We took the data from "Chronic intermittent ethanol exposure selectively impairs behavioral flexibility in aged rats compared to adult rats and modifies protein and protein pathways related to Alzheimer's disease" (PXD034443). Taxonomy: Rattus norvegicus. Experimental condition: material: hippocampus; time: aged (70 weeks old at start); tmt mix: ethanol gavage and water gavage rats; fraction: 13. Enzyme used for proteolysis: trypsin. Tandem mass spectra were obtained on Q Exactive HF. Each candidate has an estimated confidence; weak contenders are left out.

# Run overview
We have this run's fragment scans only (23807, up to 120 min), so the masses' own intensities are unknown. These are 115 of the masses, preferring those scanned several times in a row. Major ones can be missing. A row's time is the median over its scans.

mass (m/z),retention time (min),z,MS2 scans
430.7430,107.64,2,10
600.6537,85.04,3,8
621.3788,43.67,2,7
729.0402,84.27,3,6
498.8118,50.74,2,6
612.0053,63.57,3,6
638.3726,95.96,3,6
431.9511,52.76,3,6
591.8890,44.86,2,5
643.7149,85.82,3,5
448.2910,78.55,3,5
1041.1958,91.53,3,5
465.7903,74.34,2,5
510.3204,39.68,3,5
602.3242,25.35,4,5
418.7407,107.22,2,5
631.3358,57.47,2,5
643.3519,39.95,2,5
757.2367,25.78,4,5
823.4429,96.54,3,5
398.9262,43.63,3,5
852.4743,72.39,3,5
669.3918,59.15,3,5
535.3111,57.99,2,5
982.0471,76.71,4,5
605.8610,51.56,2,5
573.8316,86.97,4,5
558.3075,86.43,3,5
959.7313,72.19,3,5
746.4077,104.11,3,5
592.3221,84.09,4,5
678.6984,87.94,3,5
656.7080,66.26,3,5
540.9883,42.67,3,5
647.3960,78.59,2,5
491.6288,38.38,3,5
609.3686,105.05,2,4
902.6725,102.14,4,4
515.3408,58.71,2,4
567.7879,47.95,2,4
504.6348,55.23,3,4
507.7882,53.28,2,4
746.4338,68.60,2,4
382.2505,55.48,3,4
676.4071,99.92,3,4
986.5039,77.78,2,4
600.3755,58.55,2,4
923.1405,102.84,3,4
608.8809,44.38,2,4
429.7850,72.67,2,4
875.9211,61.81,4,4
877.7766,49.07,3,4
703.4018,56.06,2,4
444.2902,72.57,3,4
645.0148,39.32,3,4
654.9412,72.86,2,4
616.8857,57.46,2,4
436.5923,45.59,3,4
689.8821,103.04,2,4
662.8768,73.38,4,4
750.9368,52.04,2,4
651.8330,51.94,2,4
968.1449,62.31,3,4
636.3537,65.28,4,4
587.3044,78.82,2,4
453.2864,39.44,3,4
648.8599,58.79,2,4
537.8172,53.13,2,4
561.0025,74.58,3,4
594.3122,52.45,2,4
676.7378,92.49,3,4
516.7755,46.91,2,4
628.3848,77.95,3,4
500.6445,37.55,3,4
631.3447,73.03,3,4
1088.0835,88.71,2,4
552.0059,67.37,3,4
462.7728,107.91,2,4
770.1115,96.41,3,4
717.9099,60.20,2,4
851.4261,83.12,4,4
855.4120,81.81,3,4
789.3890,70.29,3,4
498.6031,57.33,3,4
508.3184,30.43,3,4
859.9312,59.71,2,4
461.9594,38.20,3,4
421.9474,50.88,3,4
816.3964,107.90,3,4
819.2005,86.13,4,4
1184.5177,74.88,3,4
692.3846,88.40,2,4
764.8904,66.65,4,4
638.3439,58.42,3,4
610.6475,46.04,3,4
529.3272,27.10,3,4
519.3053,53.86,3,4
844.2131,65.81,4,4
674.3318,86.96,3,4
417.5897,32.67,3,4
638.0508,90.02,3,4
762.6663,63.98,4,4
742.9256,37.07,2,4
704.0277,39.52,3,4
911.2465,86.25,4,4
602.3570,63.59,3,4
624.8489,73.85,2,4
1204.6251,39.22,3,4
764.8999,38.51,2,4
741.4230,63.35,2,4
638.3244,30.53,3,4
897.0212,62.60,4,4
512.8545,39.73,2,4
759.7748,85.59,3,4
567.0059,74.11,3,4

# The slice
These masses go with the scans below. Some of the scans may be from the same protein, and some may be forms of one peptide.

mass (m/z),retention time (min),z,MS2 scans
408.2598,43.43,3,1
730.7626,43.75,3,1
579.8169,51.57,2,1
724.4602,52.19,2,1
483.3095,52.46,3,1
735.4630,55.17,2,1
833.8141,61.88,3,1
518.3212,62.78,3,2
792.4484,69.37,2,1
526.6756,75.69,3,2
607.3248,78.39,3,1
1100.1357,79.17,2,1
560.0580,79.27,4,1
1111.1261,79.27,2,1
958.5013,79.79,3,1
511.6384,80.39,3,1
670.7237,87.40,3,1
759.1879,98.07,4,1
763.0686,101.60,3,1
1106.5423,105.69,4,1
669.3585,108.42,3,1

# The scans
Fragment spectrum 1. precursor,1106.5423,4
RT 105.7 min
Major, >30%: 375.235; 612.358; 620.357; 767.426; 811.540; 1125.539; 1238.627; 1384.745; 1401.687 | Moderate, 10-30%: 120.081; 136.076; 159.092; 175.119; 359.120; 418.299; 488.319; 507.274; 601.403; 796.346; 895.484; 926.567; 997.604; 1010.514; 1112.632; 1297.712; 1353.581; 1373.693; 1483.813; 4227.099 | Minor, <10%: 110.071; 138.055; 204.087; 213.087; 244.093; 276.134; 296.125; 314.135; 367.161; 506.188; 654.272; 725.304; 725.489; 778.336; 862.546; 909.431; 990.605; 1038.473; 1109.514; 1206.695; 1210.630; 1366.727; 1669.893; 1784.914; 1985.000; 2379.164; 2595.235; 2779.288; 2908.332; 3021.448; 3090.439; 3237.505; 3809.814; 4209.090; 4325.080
Proposed sequence: [+304.2071]-SDLFQDDLYPDTAGPDAALEAEDWVSGQDADPILISLR
Probability correct: 0.99
From: Coronin-1B (Coro1b, O89046)
Matched peaks: 175.119 y1 | 375.235 y3 | 488.319 y4 | 601.403 y5 | 811.540 y7 | 926.567 y8 | 997.604 y9 | 1112.632 y10 | 1297.712 y12 | 1384.745 y13 | 1483.813 y14 | 1669.893 y15 | 1784.914 y16 | 1985.000 y18 | 507.274 b2 | 620.357 b3 | 767.426 b4 | 895.484 b5 | 1010.514 b6 | 1125.539 b7 | 1238.627 b8 | 1401.687 b9 | 1366.727 y13-18 | 1210.630 a8 | 1373.693 a9 | 213.087 internal PD | 244.093 internal QD | 276.134 internal FQ | 296.125 internal PDT-18 | 314.135 internal PDT | 359.120 internal QDD | 506.188 internal FQDD | 120.081 imm(F) | 136.076 imm(Y) | 159.092 imm(W)

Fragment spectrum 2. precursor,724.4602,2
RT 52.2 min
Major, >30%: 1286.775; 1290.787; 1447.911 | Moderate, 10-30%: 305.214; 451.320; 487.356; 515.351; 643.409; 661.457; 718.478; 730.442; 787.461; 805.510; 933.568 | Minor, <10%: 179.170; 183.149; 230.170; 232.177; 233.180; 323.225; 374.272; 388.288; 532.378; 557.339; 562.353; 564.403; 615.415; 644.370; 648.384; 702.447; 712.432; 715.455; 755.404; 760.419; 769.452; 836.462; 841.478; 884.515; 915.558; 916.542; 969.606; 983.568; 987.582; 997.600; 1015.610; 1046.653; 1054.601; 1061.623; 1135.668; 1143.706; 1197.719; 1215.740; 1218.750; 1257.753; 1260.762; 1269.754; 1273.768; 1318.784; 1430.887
Proposed sequence: [+304.2071]-PIQSGPLK[+304.2071]
Probability correct: 0.99
From: MICOS complex subunit MIC60 (Immt, A0A8I6A9C1)
Matched peaks: 451.320 y1 | 564.403 y2 | 661.457 y3 | 718.478 y4 | 805.510 y5 | 933.568 y6 | 1046.653 y7 | 515.351 b2 | 643.409 b3 | 730.442 b4 | 787.461 b5 | 884.515 b6 | 997.600 b7 | 915.558 y6-18 | 916.542 y6-17 | 712.432 b4-18 | 769.452 b5-18 | 374.272 a1 | 487.356 a2 | 615.415 a3 | 702.447 a4 | 969.606 a7 | 715.455 p-18^2 | 1447.911 p | 305.214 cleaved tag

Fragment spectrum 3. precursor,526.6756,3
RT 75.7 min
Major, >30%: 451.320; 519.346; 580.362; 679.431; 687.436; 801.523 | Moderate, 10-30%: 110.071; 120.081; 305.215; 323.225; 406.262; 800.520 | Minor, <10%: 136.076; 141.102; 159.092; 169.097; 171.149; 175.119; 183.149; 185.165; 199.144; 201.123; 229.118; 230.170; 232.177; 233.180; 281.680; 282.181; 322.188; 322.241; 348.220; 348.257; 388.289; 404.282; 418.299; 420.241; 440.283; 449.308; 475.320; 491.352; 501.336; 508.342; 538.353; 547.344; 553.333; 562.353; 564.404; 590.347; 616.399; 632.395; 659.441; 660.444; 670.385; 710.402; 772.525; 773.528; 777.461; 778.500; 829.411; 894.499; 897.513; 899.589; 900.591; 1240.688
Proposed sequence: [+304.2071]-TIPALVVEK[+304.2071]
Probability correct: 0.99
From: Dynein light intermediate chain (O35108)
Matched peaks: 451.320 y1 | 580.362 y2 | 679.431 y3 | 778.500 y4 | 406.262 b1 | 519.346 b2 | 616.399 b3 | 687.436 b4 | 800.520 b5 | 899.589 b6 | 562.353 y2-18 | 281.680 y2-18^2 | 501.336 b2-18 | 491.352 a2 | 659.441 a4 | 772.525 a5 | 141.102 internal PA-28 | 169.097 internal PA | 171.149 internal VV-28 | 199.144 internal VV | 201.123 internal VE-28 | 229.118 internal VE | 282.181 internal IPA | 305.215 cleaved tag

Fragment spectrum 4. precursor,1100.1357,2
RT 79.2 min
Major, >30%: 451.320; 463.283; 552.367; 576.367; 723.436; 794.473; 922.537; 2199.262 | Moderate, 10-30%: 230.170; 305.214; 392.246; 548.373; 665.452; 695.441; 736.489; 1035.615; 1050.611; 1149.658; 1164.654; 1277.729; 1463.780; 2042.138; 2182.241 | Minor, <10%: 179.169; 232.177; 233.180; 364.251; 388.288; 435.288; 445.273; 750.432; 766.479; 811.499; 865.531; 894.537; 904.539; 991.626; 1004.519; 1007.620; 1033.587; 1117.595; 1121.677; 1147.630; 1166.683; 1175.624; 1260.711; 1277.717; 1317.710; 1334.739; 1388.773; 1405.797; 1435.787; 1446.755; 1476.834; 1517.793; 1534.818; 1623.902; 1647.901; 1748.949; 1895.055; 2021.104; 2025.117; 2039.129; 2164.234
Proposed sequence: [+304.2071]-SALFAQLNQGEAITK[+304.2071]
Probability correct: 0.99
From: Adenylyl cyclase-associated protein 2 (Cap2, P52481)
Matched peaks: 451.320 y1 | 552.367 y2 | 665.452 y3 | 736.489 y4 | 865.531 y5 | 1050.611 y7 | 1164.654 y8 | 1277.729 y9 | 1405.797 y10 | 1476.834 y11 | 1623.902 y12 | 392.246 b1 | 463.283 b2 | 576.367 b3 | 723.436 b4 | 794.473 b5 | 922.537 b6 | 1035.615 b7 | 1149.658 b8 | 1277.717 b9 | 1334.739 b10 | 1463.780 b11 | 1534.818 b12 | 1647.901 b13 | 1748.949 b14 | 1033.587 y7-17 | 1147.630 y8-17 | 1388.773 y10-17 | 445.273 b2-18 | 1317.710 b10-17 | 1446.755 b11-17 | 1517.793 b12-17 | 364.251 a1 | 435.288 a2 | 548.373 a3 | 695.441 a4 | 766.479 a5 | 894.537 a6 | 1007.620 a7 | 1435.787 a11 | 2199.262 p | 305.214 cleaved tag

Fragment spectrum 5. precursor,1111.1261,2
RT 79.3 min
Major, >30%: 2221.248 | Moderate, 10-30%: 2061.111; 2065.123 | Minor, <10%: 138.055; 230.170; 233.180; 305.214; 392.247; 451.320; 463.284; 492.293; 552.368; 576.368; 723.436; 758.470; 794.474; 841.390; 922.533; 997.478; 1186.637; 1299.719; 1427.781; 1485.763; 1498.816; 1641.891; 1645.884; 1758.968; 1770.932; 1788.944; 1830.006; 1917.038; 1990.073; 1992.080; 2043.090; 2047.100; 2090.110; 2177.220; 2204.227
Proposed sequence: [+304.2071]-SALFAQLNQGEAITK[+304.2071] + a sodium ion in place of a proton (+21.982 Da) (site open)
Probability correct: 0.40
From: Adenylyl cyclase-associated protein 2 (Cap2, P52481), if the peptide is right
Matched peaks: 451.320 y1 | 552.368 y2 | 1186.637 y8 | 1299.719 y9 | 1427.781 y10 | 1498.816 y11 | 1645.884 y12 | 1758.968 y13 | 1830.006 y14 | 392.247 b1 | 463.284 b2 | 576.368 b3 | 723.436 b4 | 794.474 b5 | 922.533 b6 | 1485.763 b11 | 1770.932 b14 | 2221.248 p | 305.214 cleaved tag

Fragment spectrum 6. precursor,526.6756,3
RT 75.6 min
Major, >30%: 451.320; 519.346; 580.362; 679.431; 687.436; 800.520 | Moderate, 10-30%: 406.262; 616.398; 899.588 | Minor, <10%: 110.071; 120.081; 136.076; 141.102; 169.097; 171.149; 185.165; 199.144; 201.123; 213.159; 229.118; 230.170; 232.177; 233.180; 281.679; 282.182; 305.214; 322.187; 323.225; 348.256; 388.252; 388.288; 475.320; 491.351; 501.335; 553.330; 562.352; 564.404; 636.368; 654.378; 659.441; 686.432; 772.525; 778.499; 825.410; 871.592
Same precursor as scan 3 and at about the same time. Recurring here: that scan's b3, b4, b5, b6, y1, y2, y3 and y4.
Proposed sequence: [+304.2071]-TIPALVVEK[+304.2071]
Probability correct: 0.99
From: Dynein light intermediate chain (O35108)
Matched peaks: 451.320 y1 | 580.362 y2 | 679.431 y3 | 778.499 y4 | 406.262 b1 | 519.346 b2 | 616.398 b3 | 687.436 b4 | 800.520 b5 | 899.588 b6 | 562.352 y2-18 | 281.679 y2-18^2 | 501.335 b2-18 | 491.351 a2 | 659.441 a4 | 772.525 a5 | 871.592 a6 | 141.102 internal PA-28 | 169.097 internal PA | 171.149 internal VV-28 | 185.165 internal LV-28 | 199.144 internal VV | 201.123 internal VE-28 | 213.159 internal LV | 229.118 internal VE | 282.182 internal IPA | 305.214 cleaved tag

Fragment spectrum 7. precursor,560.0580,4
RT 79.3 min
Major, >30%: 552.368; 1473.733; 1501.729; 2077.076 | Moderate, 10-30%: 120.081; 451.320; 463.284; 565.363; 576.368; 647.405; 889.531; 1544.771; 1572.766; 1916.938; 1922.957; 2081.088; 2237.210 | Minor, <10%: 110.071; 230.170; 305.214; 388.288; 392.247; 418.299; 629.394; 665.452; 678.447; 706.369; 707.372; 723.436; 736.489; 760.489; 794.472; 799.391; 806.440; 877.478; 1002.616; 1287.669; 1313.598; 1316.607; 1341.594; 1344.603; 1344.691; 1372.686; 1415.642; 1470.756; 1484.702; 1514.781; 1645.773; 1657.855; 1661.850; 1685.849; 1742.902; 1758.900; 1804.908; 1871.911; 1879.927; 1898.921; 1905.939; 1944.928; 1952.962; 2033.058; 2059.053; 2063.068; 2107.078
Compared with scan 4, the neutral mass is about 37.95 Da heavier. The peaks in common include scan 4's b2, b3, b4, b5, y1, y2, y3 and y4. Moved by the same mass: that scan's b11 to 1501.729, b12 to 1572.766, b13 to 1685.849, y11 to 1514.781, y12 to 1661.850.
Proposed sequence: [+304.2071]-SALFAQLNQGEAITK[+304.2071], carrying a calcium ion in place of two protons (+37.947 Da) at an undetermined site
Probability correct: 0.90
From: Adenylyl cyclase-associated protein 2 (Cap2, P52481)
Matched peaks: 451.320 y1 | 552.368 y2 | 665.452 y3 | 736.489 y4 | 1514.781 y11 | 1661.850 y12 | 392.247 b1 | 463.284 b2 | 576.368 b3 | 723.436 b4 | 794.472 b5 | 1501.729 b11 | 1572.766 b12 | 1685.849 b13 | 1484.702 b11-17 | 1473.733 a11 | 1544.771 a12 | 1657.855 a13 | 2237.210 p | 120.081 imm(F) | 305.214 cleaved tag

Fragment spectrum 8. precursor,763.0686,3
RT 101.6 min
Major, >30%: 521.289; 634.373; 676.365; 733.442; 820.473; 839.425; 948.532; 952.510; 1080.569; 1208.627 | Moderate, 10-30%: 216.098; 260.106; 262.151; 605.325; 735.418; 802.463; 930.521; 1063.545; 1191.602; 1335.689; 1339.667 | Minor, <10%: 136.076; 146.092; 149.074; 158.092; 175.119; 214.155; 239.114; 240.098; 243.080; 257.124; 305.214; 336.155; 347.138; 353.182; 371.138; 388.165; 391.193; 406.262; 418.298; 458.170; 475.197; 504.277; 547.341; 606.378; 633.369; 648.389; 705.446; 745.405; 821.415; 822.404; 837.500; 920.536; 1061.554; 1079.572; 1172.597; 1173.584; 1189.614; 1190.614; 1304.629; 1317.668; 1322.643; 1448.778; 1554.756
Proposed sequence: [+304.2071]-TDLVSQMQQLYATLESR
Probability correct: 0.99
From: Kazrin (Kazn, Q5FWS6)
Matched peaks: 175.119 y1 | 262.151 y2 | 391.193 y3 | 504.277 y4 | 605.325 y5 | 676.365 y6 | 839.425 y7 | 952.510 y8 | 1080.569 y9 | 1208.627 y10 | 1339.667 y11 | 1554.756 y13 | 406.262 b1 | 521.289 b2 | 634.373 b3 | 733.442 b4 | 820.473 b5 | 948.532 b6 | 1079.572 b7 | 1335.689 b9 | 1448.778 b10 | 158.092 y1-17 | 821.415 y7-18 | 822.404 y7-17 | 1063.545 y9-17 | 1191.602 y10-17 | 1322.643 y11-17 | 802.463 b5-18 | 930.521 b6-18 | 1061.554 b7-18 | 1189.614 b8-18 | 1190.614 b8-17 | 1317.668 b9-18 | 606.378 a3 | 705.446 a4 | 920.536 a6 | 216.098 internal SQ | 257.124 internal QQ | 260.106 internal QM | 336.155 internal YAT | 347.138 internal SQM | 388.165 internal QMQ | 475.197 internal SQMQ | 136.076 imm(Y) | 305.214 cleaved tag

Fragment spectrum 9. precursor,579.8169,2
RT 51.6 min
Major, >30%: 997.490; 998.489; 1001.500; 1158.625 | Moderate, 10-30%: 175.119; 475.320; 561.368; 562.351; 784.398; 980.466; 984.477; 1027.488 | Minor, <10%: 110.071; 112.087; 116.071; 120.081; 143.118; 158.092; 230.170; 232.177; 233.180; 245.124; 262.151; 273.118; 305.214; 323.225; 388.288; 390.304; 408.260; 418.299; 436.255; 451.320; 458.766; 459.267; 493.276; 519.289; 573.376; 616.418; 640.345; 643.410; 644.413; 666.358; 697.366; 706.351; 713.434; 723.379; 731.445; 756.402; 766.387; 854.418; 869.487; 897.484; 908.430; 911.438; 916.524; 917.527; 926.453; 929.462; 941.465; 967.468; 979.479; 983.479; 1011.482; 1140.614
Proposed sequence: [+304.2071]-MGFGSISR
Probability correct: 0.90
From: Kazrin (Kazn, Q5FWS6)
Matched peaks: 175.119 y1 | 262.151 y2 | 519.289 y5 | 666.358 y6 | 723.379 y7 | 436.255 b1 | 493.276 b2 | 640.345 b3 | 697.366 b4 | 784.398 b5 | 897.484 b6 | 158.092 y1-17 | 245.124 y2-17 | 706.351 y7-17 | 766.387 b5-18 | 408.260 a1 | 756.402 a5 | 869.487 a6 | 1158.625 p | 112.087 imm(R-17) | 120.081 imm(F) | 305.214 cleaved tag

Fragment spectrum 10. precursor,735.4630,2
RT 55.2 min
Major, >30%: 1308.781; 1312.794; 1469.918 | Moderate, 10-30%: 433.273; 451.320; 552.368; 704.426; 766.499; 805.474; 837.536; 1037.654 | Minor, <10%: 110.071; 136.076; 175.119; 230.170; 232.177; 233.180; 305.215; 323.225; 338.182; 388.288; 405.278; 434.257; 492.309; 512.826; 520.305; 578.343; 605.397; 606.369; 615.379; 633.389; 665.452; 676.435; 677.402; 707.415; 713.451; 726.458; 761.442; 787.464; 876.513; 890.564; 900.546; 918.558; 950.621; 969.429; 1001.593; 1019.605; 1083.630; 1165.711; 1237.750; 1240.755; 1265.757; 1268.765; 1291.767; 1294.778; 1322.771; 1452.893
Proposed sequence: [+304.2071]-QSLATLTK[+304.2071]
Probability correct: 0.99
From: Kazrin (Kazn, Q5FWS6)
Matched peaks: 451.320 y1 | 552.368 y2 | 665.452 y3 | 766.499 y4 | 837.536 y5 | 950.621 y6 | 1037.654 y7 | 433.273 b1 | 520.305 b2 | 633.389 b3 | 704.426 b4 | 805.474 b5 | 918.558 b6 | 1019.605 b7 | 615.379 b3-18 | 787.464 b5-18 | 900.546 b6-18 | 1001.593 b7-18 | 405.278 a1 | 492.309 a2 | 605.397 a3 | 676.435 a4 | 890.564 a6 | 726.458 p-18^2 | 1469.918 p | 305.215 cleaved tag

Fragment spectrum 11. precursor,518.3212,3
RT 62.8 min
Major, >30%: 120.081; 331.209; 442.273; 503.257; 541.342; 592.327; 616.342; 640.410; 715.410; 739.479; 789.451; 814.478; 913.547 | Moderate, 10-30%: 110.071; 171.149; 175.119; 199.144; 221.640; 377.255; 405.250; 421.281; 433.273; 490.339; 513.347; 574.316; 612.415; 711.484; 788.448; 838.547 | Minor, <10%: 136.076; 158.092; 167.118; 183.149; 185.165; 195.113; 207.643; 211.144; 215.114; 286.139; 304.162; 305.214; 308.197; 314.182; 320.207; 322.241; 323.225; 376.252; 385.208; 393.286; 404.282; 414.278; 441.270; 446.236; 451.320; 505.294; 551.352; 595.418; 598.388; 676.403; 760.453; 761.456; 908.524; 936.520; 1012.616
Proposed sequence: [+304.2071]-HVVVVVLGDVGR
Probability correct: 0.99
From: Chitobiosyldiphosphodolichol beta-mannosyltransferase (Alg1, D4A5S6)
Matched peaks: 175.119 y1 | 331.209 y3 | 446.236 y4 | 503.257 y5 | 616.342 y6 | 715.410 y7 | 814.478 y8 | 913.547 y9 | 1012.616 y10 | 442.273 b1 | 221.640 b1^2 | 541.342 b2 | 640.410 b3 | 739.479 b4 | 838.547 b5 | 158.092 y1-17 | 215.114 y2-17 | 314.182 y3-17 | 414.278 a1 | 513.347 a2 | 612.415 a3 | 711.484 a4 | 171.149 internal VV-28 | 199.144 internal VV | 286.139 internal LGD | 385.208 internal VLGD | 110.071 imm(H) | 305.214 cleaved tag

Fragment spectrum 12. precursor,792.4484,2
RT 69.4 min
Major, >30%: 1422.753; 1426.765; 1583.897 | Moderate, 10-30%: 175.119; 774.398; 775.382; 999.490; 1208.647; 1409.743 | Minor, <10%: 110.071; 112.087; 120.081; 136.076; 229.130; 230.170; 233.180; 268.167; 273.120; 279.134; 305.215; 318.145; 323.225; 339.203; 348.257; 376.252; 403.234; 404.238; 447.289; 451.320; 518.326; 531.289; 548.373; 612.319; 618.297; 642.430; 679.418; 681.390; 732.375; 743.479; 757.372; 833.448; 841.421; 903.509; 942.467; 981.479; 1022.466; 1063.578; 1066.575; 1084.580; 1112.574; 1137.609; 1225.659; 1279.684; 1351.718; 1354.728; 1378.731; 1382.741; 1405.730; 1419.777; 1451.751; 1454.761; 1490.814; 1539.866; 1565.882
Proposed sequence: [+304.2071]-AAAYC[+57.0215]TGLLLAR
Probability correct: 0.99
From: Large ribosomal subunit protein uL18 (Rpl5, P09895)
Matched peaks: 175.119 y1 | 642.430 y6 | 743.479 y7 | 903.509 y8 | 1066.575 y9 | 1137.609 y10 | 1208.647 y11 | 376.252 b1 | 447.289 b2 | 518.326 b3 | 681.390 b4 | 841.421 b5 | 942.467 b6 | 999.490 b7 | 1112.574 b8 | 1225.659 b9 | 229.130 y2-17 | 981.479 b7-18 | 348.257 a1 | 1084.580 a8 | 1583.897 p | 112.087 imm(R-17) | 136.076 imm(Y) | 305.215 cleaved tag

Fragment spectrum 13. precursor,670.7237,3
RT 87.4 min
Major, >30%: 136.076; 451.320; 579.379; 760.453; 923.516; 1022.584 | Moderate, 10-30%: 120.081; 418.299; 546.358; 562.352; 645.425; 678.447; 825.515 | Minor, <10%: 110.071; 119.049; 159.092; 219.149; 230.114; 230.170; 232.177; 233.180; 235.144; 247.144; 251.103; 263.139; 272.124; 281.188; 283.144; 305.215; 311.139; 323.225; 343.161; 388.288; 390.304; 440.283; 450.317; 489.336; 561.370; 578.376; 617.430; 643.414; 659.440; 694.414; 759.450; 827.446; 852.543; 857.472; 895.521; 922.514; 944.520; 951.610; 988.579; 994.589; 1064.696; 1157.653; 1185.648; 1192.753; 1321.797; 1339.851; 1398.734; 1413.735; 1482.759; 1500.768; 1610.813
Proposed sequence: [+304.2071]-IAGVDYVYFVQK[+304.2071]
Probability correct: 0.99
From: SEC14-like protein 1 (Sec14l1, A6HL08)
Matched peaks: 451.320 y1 | 579.379 y2 | 678.447 y3 | 825.515 y4 | 988.579 y5 | 418.299 b1 | 489.336 b2 | 546.358 b3 | 645.425 b4 | 760.453 b5 | 923.516 b6 | 1022.584 b7 | 1185.648 b8 | 561.370 y2-18 | 562.352 y2-17 | 390.304 a1 | 617.430 a4 | 895.521 a6 | 994.589 a7 | 1157.653 a8 | 219.149 internal FV-28 | 235.144 internal YV-28 | 247.144 internal FV | 263.139 internal YV | 272.124 internal GVD | 283.144 internal YF-28 | 311.139 internal YF | 343.161 internal AGVD | 120.081 imm(F) | 136.076 imm(Y) | 305.215 cleaved tag

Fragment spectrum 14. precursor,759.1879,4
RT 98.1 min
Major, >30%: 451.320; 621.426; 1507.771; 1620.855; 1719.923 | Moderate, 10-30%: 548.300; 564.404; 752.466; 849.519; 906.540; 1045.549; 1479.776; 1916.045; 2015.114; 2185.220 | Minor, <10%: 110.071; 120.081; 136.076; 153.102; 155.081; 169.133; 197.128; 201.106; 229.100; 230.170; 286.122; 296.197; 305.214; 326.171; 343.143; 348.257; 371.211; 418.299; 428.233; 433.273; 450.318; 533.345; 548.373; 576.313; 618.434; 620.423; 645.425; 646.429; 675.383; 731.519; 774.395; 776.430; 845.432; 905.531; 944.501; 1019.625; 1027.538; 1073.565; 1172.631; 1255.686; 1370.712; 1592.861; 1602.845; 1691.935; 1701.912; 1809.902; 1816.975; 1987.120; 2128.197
Proposed sequence: [+304.2071]-QDPEAVTPLDHLVPVVLGPMGLK[+304.2071]
Probability correct: 0.99
From: Caspase-9 (Casp9, A0A9K3Y7W8)
Matched peaks: 451.320 y1 | 564.404 y2 | 621.426 y3 | 752.466 y4 | 849.519 y5 | 906.540 y6 | 1019.625 y7 | 433.273 b1 | 548.300 b2 | 774.395 b4 | 845.432 b5 | 944.501 b6 | 1045.549 b7 | 1255.686 b9 | 1370.712 b10 | 1507.771 b11 | 1620.855 b12 | 1719.923 b13 | 1816.975 b14 | 1916.045 b15 | 2015.114 b16 | 2128.197 b17 | 2185.220 b18 | 1027.538 b7-18 | 1602.845 b12-18 | 1701.912 b13-18 | 1479.776 a11 | 1592.861 a12 | 1691.935 a13 | 1987.120 a16 | 155.081 internal GP | 169.133 internal VP-28 | 197.128 internal VP | 201.106 internal PM-28 | 229.100 internal PM | 286.122 internal GPM | 296.197 internal VPV | 326.171 internal PLD | 343.143 internal GPMG | 576.313 internal PLDHL | 675.383 internal PLDHLV | 110.071 imm(H) | 305.214 cleaved tag

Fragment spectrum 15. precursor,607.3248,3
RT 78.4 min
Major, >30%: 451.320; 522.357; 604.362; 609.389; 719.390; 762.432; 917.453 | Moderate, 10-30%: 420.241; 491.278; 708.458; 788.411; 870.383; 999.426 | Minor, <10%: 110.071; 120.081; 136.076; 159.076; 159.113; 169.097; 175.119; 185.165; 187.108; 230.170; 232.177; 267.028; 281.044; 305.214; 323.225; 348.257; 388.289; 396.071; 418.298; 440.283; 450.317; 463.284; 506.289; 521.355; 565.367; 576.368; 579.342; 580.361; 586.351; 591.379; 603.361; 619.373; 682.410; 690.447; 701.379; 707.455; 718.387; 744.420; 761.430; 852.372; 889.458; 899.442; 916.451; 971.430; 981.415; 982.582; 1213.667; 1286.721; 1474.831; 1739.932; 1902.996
Proposed sequence: [+304.2071]-DALDC[+47.9847]EIVSAK[+304.2071]
Probability correct: 0.90
From: Adenylyl cyclase-associated protein 2 (Cap2, P52481)
Matched peaks: 451.320 y1 | 522.357 y2 | 609.389 y3 | 708.458 y4 | 420.241 b1 | 491.278 b2 | 604.362 b3 | 719.390 b4 | 870.383 b5 | 999.426 b6 | 591.379 y3-18 | 690.447 y4-18 | 586.351 b3-18 | 701.379 b4-18 | 852.372 b5-18 | 981.415 b6-18 | 463.284 a2 | 576.368 a3 | 971.430 a6 | 159.076 internal SA | 159.113 internal VS-28 | 169.097 internal VS-18 | 187.108 internal VS | 267.028 internal DC[+47.9847] | 281.044 internal C[+47.9847]E | 396.071 internal DC[+47.9847]E | 305.214 cleaved tag

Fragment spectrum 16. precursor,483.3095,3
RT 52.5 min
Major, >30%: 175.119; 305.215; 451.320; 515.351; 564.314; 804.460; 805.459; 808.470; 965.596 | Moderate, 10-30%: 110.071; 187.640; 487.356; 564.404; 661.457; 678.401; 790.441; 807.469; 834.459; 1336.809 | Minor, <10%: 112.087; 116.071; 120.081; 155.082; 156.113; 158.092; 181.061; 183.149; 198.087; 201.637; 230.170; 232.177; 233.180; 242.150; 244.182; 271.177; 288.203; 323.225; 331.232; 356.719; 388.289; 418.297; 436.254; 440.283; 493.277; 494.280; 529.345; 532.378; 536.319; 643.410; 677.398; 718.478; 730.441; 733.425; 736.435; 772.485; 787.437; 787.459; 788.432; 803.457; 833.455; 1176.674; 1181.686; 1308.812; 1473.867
Same neutral mass as scan 2, in a different charge state and at about the same time. Shared peaks include that scan's b2, b3, b4, b5, y1, y2, y3 and y4.
Proposed sequence: [+304.2071]-PIQSGPLK[+304.2071]
Probability correct: 0.99
From: MICOS complex subunit MIC60 (Immt, A0A8I6A9C1)
Matched peaks: 451.320 y1 | 564.404 y2 | 661.457 y3 | 331.232 y3^2 | 718.478 y4 | 515.351 b2 | 643.410 b3 | 730.441 b4 | 787.459 b5 | 487.356 a2 | 305.215 cleaved tag

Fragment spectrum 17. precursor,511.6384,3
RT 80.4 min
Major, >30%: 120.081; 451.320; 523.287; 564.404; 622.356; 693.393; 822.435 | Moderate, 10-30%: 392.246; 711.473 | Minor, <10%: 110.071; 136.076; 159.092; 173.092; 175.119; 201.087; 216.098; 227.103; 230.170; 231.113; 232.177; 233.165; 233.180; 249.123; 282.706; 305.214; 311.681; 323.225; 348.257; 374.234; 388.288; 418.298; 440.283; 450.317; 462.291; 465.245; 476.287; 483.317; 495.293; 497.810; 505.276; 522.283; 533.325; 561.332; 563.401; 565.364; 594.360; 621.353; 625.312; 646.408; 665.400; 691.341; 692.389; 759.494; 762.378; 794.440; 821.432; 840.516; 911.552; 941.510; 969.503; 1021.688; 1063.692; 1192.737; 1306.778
Proposed sequence: [+304.2071]-SMVAEFLK[+304.2071]
Probability correct: 0.99
From: Adenylyl cyclase-associated protein 2 (Cap2, P52481)
Matched peaks: 451.320 y1 | 564.404 y2 | 282.706 y2^2 | 711.473 y3 | 840.516 y4 | 911.552 y5 | 392.246 b1 | 523.287 b2 | 622.356 b3 | 693.393 b4 | 822.435 b5 | 969.503 b6 | 505.276 b2-18 | 495.293 a2 | 594.360 a3 | 665.400 a4 | 794.440 a5 | 941.510 a6 | 173.092 internal AE-28 | 201.087 internal AE | 120.081 imm(F) | 305.214 cleaved tag

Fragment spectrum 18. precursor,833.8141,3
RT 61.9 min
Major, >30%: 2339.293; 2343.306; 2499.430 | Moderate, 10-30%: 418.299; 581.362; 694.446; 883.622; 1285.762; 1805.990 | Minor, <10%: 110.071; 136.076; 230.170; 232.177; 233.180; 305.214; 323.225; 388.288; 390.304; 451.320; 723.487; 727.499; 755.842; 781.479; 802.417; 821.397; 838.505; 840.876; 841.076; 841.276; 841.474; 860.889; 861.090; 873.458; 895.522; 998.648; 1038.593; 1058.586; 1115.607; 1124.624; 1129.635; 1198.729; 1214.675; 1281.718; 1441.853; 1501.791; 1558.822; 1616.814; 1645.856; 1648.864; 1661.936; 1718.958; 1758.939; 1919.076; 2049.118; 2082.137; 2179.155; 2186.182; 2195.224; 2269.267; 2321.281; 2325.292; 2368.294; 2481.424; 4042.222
Proposed sequence: [+304.2071]-LYISGGYGVSAEDK[+304.2071]K[+304.2071]
Probability correct: 0.99
From: Kelch-like family member 26 (Klhl26, A0ABK0LIM8)
Matched peaks: 451.320 y1 | 883.622 y2 | 998.648 y3 | 1198.729 y5 | 1285.762 y6 | 1441.853 y8 | 1661.936 y10 | 1718.958 y11 | 1805.990 y12 | 1919.076 y13 | 2082.137 y14 | 418.299 b1 | 581.362 b2 | 694.446 b3 | 781.479 b4 | 838.505 b5 | 895.522 b6 | 1058.586 b7 | 1115.607 b8 | 1214.675 b9 | 1501.791 b12 | 1616.814 b13 | 2049.118 b14 | 390.304 a1 | 2499.430 p | 136.076 imm(Y) | 305.214 cleaved tag

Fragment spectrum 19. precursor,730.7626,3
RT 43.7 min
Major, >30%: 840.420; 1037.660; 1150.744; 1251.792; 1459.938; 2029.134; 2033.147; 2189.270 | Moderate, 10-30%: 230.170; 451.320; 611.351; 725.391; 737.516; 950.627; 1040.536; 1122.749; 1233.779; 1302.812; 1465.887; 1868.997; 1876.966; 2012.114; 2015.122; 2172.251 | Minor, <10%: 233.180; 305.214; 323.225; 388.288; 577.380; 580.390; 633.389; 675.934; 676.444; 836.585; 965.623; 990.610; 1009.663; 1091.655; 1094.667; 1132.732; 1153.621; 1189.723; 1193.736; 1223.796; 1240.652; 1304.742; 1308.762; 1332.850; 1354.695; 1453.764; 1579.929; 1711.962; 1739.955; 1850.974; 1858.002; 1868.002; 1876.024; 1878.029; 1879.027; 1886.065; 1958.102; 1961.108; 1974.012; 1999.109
Proposed sequence: [+304.2071]-K[+304.2071]VNSITVDNC[+57.0215]K[+304.2071]
Probability correct: 0.99
From: Adenylyl cyclase-associated protein 2 (Cap2, P52481)
Matched peaks: 451.320 y1 | 611.351 y2 | 725.391 y3 | 840.420 y4 | 1040.536 y6 | 1153.621 y7 | 1240.652 y8 | 1354.695 y9 | 1453.764 y10 | 737.516 b1 | 836.585 b2 | 950.627 b3 | 1037.660 b4 | 1150.744 b5 | 1251.792 b6 | 675.934 b7^2 | 1465.887 b8 | 1579.929 b9 | 1739.955 b10 | 1132.732 b5-18 | 1233.779 b6-18 | 1332.850 b7-18 | 1009.663 a4 | 1122.749 a5 | 1223.796 a6 | 1711.962 a10 | 305.214 cleaved tag

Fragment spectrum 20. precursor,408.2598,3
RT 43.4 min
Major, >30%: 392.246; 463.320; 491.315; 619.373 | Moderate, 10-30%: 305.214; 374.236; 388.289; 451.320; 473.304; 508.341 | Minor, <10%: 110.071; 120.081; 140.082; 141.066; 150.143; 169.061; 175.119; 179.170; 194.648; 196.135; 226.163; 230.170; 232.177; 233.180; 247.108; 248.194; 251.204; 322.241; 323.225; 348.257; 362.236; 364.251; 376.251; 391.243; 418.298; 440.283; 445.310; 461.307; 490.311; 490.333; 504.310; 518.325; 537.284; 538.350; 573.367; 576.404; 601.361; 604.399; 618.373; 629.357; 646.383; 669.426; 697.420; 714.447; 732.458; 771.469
Proposed sequence: not identified

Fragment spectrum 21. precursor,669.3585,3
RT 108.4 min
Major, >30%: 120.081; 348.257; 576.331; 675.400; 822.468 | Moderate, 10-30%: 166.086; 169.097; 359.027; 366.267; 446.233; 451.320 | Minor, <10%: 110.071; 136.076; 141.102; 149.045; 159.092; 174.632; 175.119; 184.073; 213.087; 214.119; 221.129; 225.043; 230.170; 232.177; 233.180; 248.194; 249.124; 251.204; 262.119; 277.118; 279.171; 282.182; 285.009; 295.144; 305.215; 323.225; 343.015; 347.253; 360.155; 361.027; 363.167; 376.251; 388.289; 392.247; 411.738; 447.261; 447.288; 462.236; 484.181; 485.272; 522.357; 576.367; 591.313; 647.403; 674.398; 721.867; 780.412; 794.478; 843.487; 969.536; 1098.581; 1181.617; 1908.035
Proposed sequence: [+304.2071]-AAEVFFETFNVPALF
Probability correct: 0.99
From: Alpha-centractin (Actr1a, P85515)
Matched peaks: 166.086 y1 | 279.171 y2 | 447.261 y4 | 376.251 b1 | 447.288 b2 | 576.331 b3 | 675.400 b4 | 822.468 b5 | 969.536 b6 | 1098.581 b7 | 1181.617 b8-18 | 348.257 a1 | 647.403 a4 | 794.478 a5 | 141.102 internal PA-28 | 169.097 internal PA | 214.119 internal NV | 221.129 internal TF-28 | 249.124 internal TF | 262.119 internal FN | 277.118 internal FE | 282.182 internal PAL | 295.144 internal FF | 363.167 internal TFN | 462.236 internal TFNV | 120.081 imm(F) | 305.215 cleaved tag

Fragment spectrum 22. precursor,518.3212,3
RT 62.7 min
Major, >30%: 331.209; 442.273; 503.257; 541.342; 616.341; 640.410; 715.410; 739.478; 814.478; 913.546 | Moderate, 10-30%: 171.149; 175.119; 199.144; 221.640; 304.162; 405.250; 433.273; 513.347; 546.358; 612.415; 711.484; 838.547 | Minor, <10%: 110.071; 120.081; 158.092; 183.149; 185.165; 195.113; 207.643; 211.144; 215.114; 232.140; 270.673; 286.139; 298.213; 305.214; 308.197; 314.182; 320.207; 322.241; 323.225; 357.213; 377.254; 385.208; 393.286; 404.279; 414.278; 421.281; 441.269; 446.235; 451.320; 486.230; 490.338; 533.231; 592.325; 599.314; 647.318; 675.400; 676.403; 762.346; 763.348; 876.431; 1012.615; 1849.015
Same precursor as scan 11 and at about the same time. Recurring here: that scan's y3, y4, y5, y6, y7, y8, y9 and y10.
Proposed sequence: [+304.2071]-HVVVVVLGDVGR
Probability correct: 0.99
From: Chitobiosyldiphosphodolichol beta-mannosyltransferase (Alg1, D4A5S6)
Matched peaks: 175.119 y1 | 232.140 y2 | 331.209 y3 | 446.235 y4 | 503.257 y5 | 616.341 y6 | 715.410 y7 | 814.478 y8 | 913.546 y9 | 1012.615 y10 | 442.273 b1 | 221.640 b1^2 | 541.342 b2 | 640.410 b3 | 739.478 b4 | 838.547 b5 | 158.092 y1-17 | 215.114 y2-17 | 314.182 y3-17 | 486.230 y5-17 | 599.314 y6-17 | 414.278 a1 | 513.347 a2 | 612.415 a3 | 711.484 a4 | 171.149 internal VV-28 | 199.144 internal VV | 286.139 internal LGD | 298.213 internal VVV | 385.208 internal VLGD | 110.071 imm(H) | 305.214 cleaved tag

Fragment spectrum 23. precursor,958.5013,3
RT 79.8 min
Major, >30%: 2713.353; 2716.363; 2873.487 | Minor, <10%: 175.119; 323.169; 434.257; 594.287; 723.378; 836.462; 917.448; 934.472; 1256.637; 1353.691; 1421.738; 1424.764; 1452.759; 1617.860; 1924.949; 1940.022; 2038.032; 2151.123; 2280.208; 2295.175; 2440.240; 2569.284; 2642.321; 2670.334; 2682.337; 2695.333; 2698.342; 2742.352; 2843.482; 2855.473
Proposed sequence: [+304.2071]-EC[+57.0215]PSRPPQPVPNSSSLLGSLFGSR
Probability correct: 0.90
From: IQ motif and Sec7 domain ArfGEF 1 (Iqsec1, A0ABK0M7V6)
Matched peaks: 175.119 y1 | 723.378 y7 | 836.462 y8 | 1421.738 y14 | 1617.860 y16 | 1940.022 y19 | 2280.208 y22 | 2440.240 y23 | 434.257 b1 | 594.287 b2 | 934.472 b5 | 1256.637 b8 | 1353.691 b9 | 1452.759 b10 | 1924.949 b15 | 2038.032 b16 | 2151.123 b17 | 2295.175 b19 | 917.448 b5-17 | 2682.337 b23-17 | 1424.764 a10 | 2873.487 p | 323.169 internal PPQ

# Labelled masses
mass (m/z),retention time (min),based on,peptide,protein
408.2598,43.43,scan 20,not assigned,-
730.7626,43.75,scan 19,[+304.2071]-K[+304.2071]VNSITVDNC[+57.0215]K[+304.2071],Cap2
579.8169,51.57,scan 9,[+304.2071]-MGFGSISR,Kazn
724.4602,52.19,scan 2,[+304.2071]-PIQSGPLK[+304.2071],Immt
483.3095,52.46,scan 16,[+304.2071]-PIQSGPLK[+304.2071],Immt
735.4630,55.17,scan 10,[+304.2071]-QSLATLTK[+304.2071],Kazn
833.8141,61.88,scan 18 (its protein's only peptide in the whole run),[+304.2071]-LYISGGYGVSAEDK[+304.2071]K[+304.2071],Klhl26 (rests on one peptide)
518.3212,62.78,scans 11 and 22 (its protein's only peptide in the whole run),[+304.2071]-HVVVVVLGDVGR,Alg1 (rests on one peptide)
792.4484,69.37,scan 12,[+304.2071]-AAAYC[+57.0215]TGLLLAR,Rpl5
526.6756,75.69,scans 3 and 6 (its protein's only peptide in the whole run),[+304.2071]-TIPALVVEK[+304.2071],Dynein light intermediate chain (O35108) (rests on one peptide)
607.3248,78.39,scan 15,[+304.2071]-DALDC[+47.9847]EIVSAK[+304.2071],Cap2
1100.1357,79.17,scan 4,[+304.2071]-SALFAQLNQGEAITK[+304.2071],Cap2
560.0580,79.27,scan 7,"[+304.2071]-SALFAQLNQGEAITK[+304.2071] plus a calcium ion in place of two protons (+37.947 Da), site not determined",Cap2
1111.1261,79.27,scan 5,[+304.2071]-SALFAQLNQGEAITK[+304.2071] with a sodium ion in place of a proton (+21.982 Da) (unlocalised) (only a guess),"Cap2, if the peptide is right"
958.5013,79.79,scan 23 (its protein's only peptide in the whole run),[+304.2071]-EC[+57.0215]PSRPPQPVPNSSSLLGSLFGSR,Iqsec1 (rests on one peptide)
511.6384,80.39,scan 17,[+304.2071]-SMVAEFLK[+304.2071],Cap2
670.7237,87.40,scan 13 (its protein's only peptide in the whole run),[+304.2071]-IAGVDYVYFVQK[+304.2071],Sec14l1 (rests on one peptide)
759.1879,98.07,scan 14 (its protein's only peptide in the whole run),[+304.2071]-QDPEAVTPLDHLVPVVLGPMGLK[+304.2071],Casp9 (rests on one peptide)
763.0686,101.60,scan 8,[+304.2071]-TDLVSQMQQLYATLESR,Kazn
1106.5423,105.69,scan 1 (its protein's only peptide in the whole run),[+304.2071]-SDLFQDDLYPDTAGPDAALEAEDWVSGQDADPILISLR,Coro1b (rests on one peptide)
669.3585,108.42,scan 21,[+304.2071]-AAEVFFETFNVPALF,Actr1a

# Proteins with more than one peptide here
- Scans 4, 7, 15, 17 and 19: 4 peptides of Adenylyl cyclase-associated protein 2 (Cap2, P52481). These scans cover residues 56-63, 262-276, 369-379 and 426-436 of its 477 residues. Scan 5 may belong here too.
- Scans 8, 9 and 10: 3 peptides of Kazrin (Kazn, Q5FWS6). These scans cover residues 158-174, 250-257 and 388-395 of its 780 residues.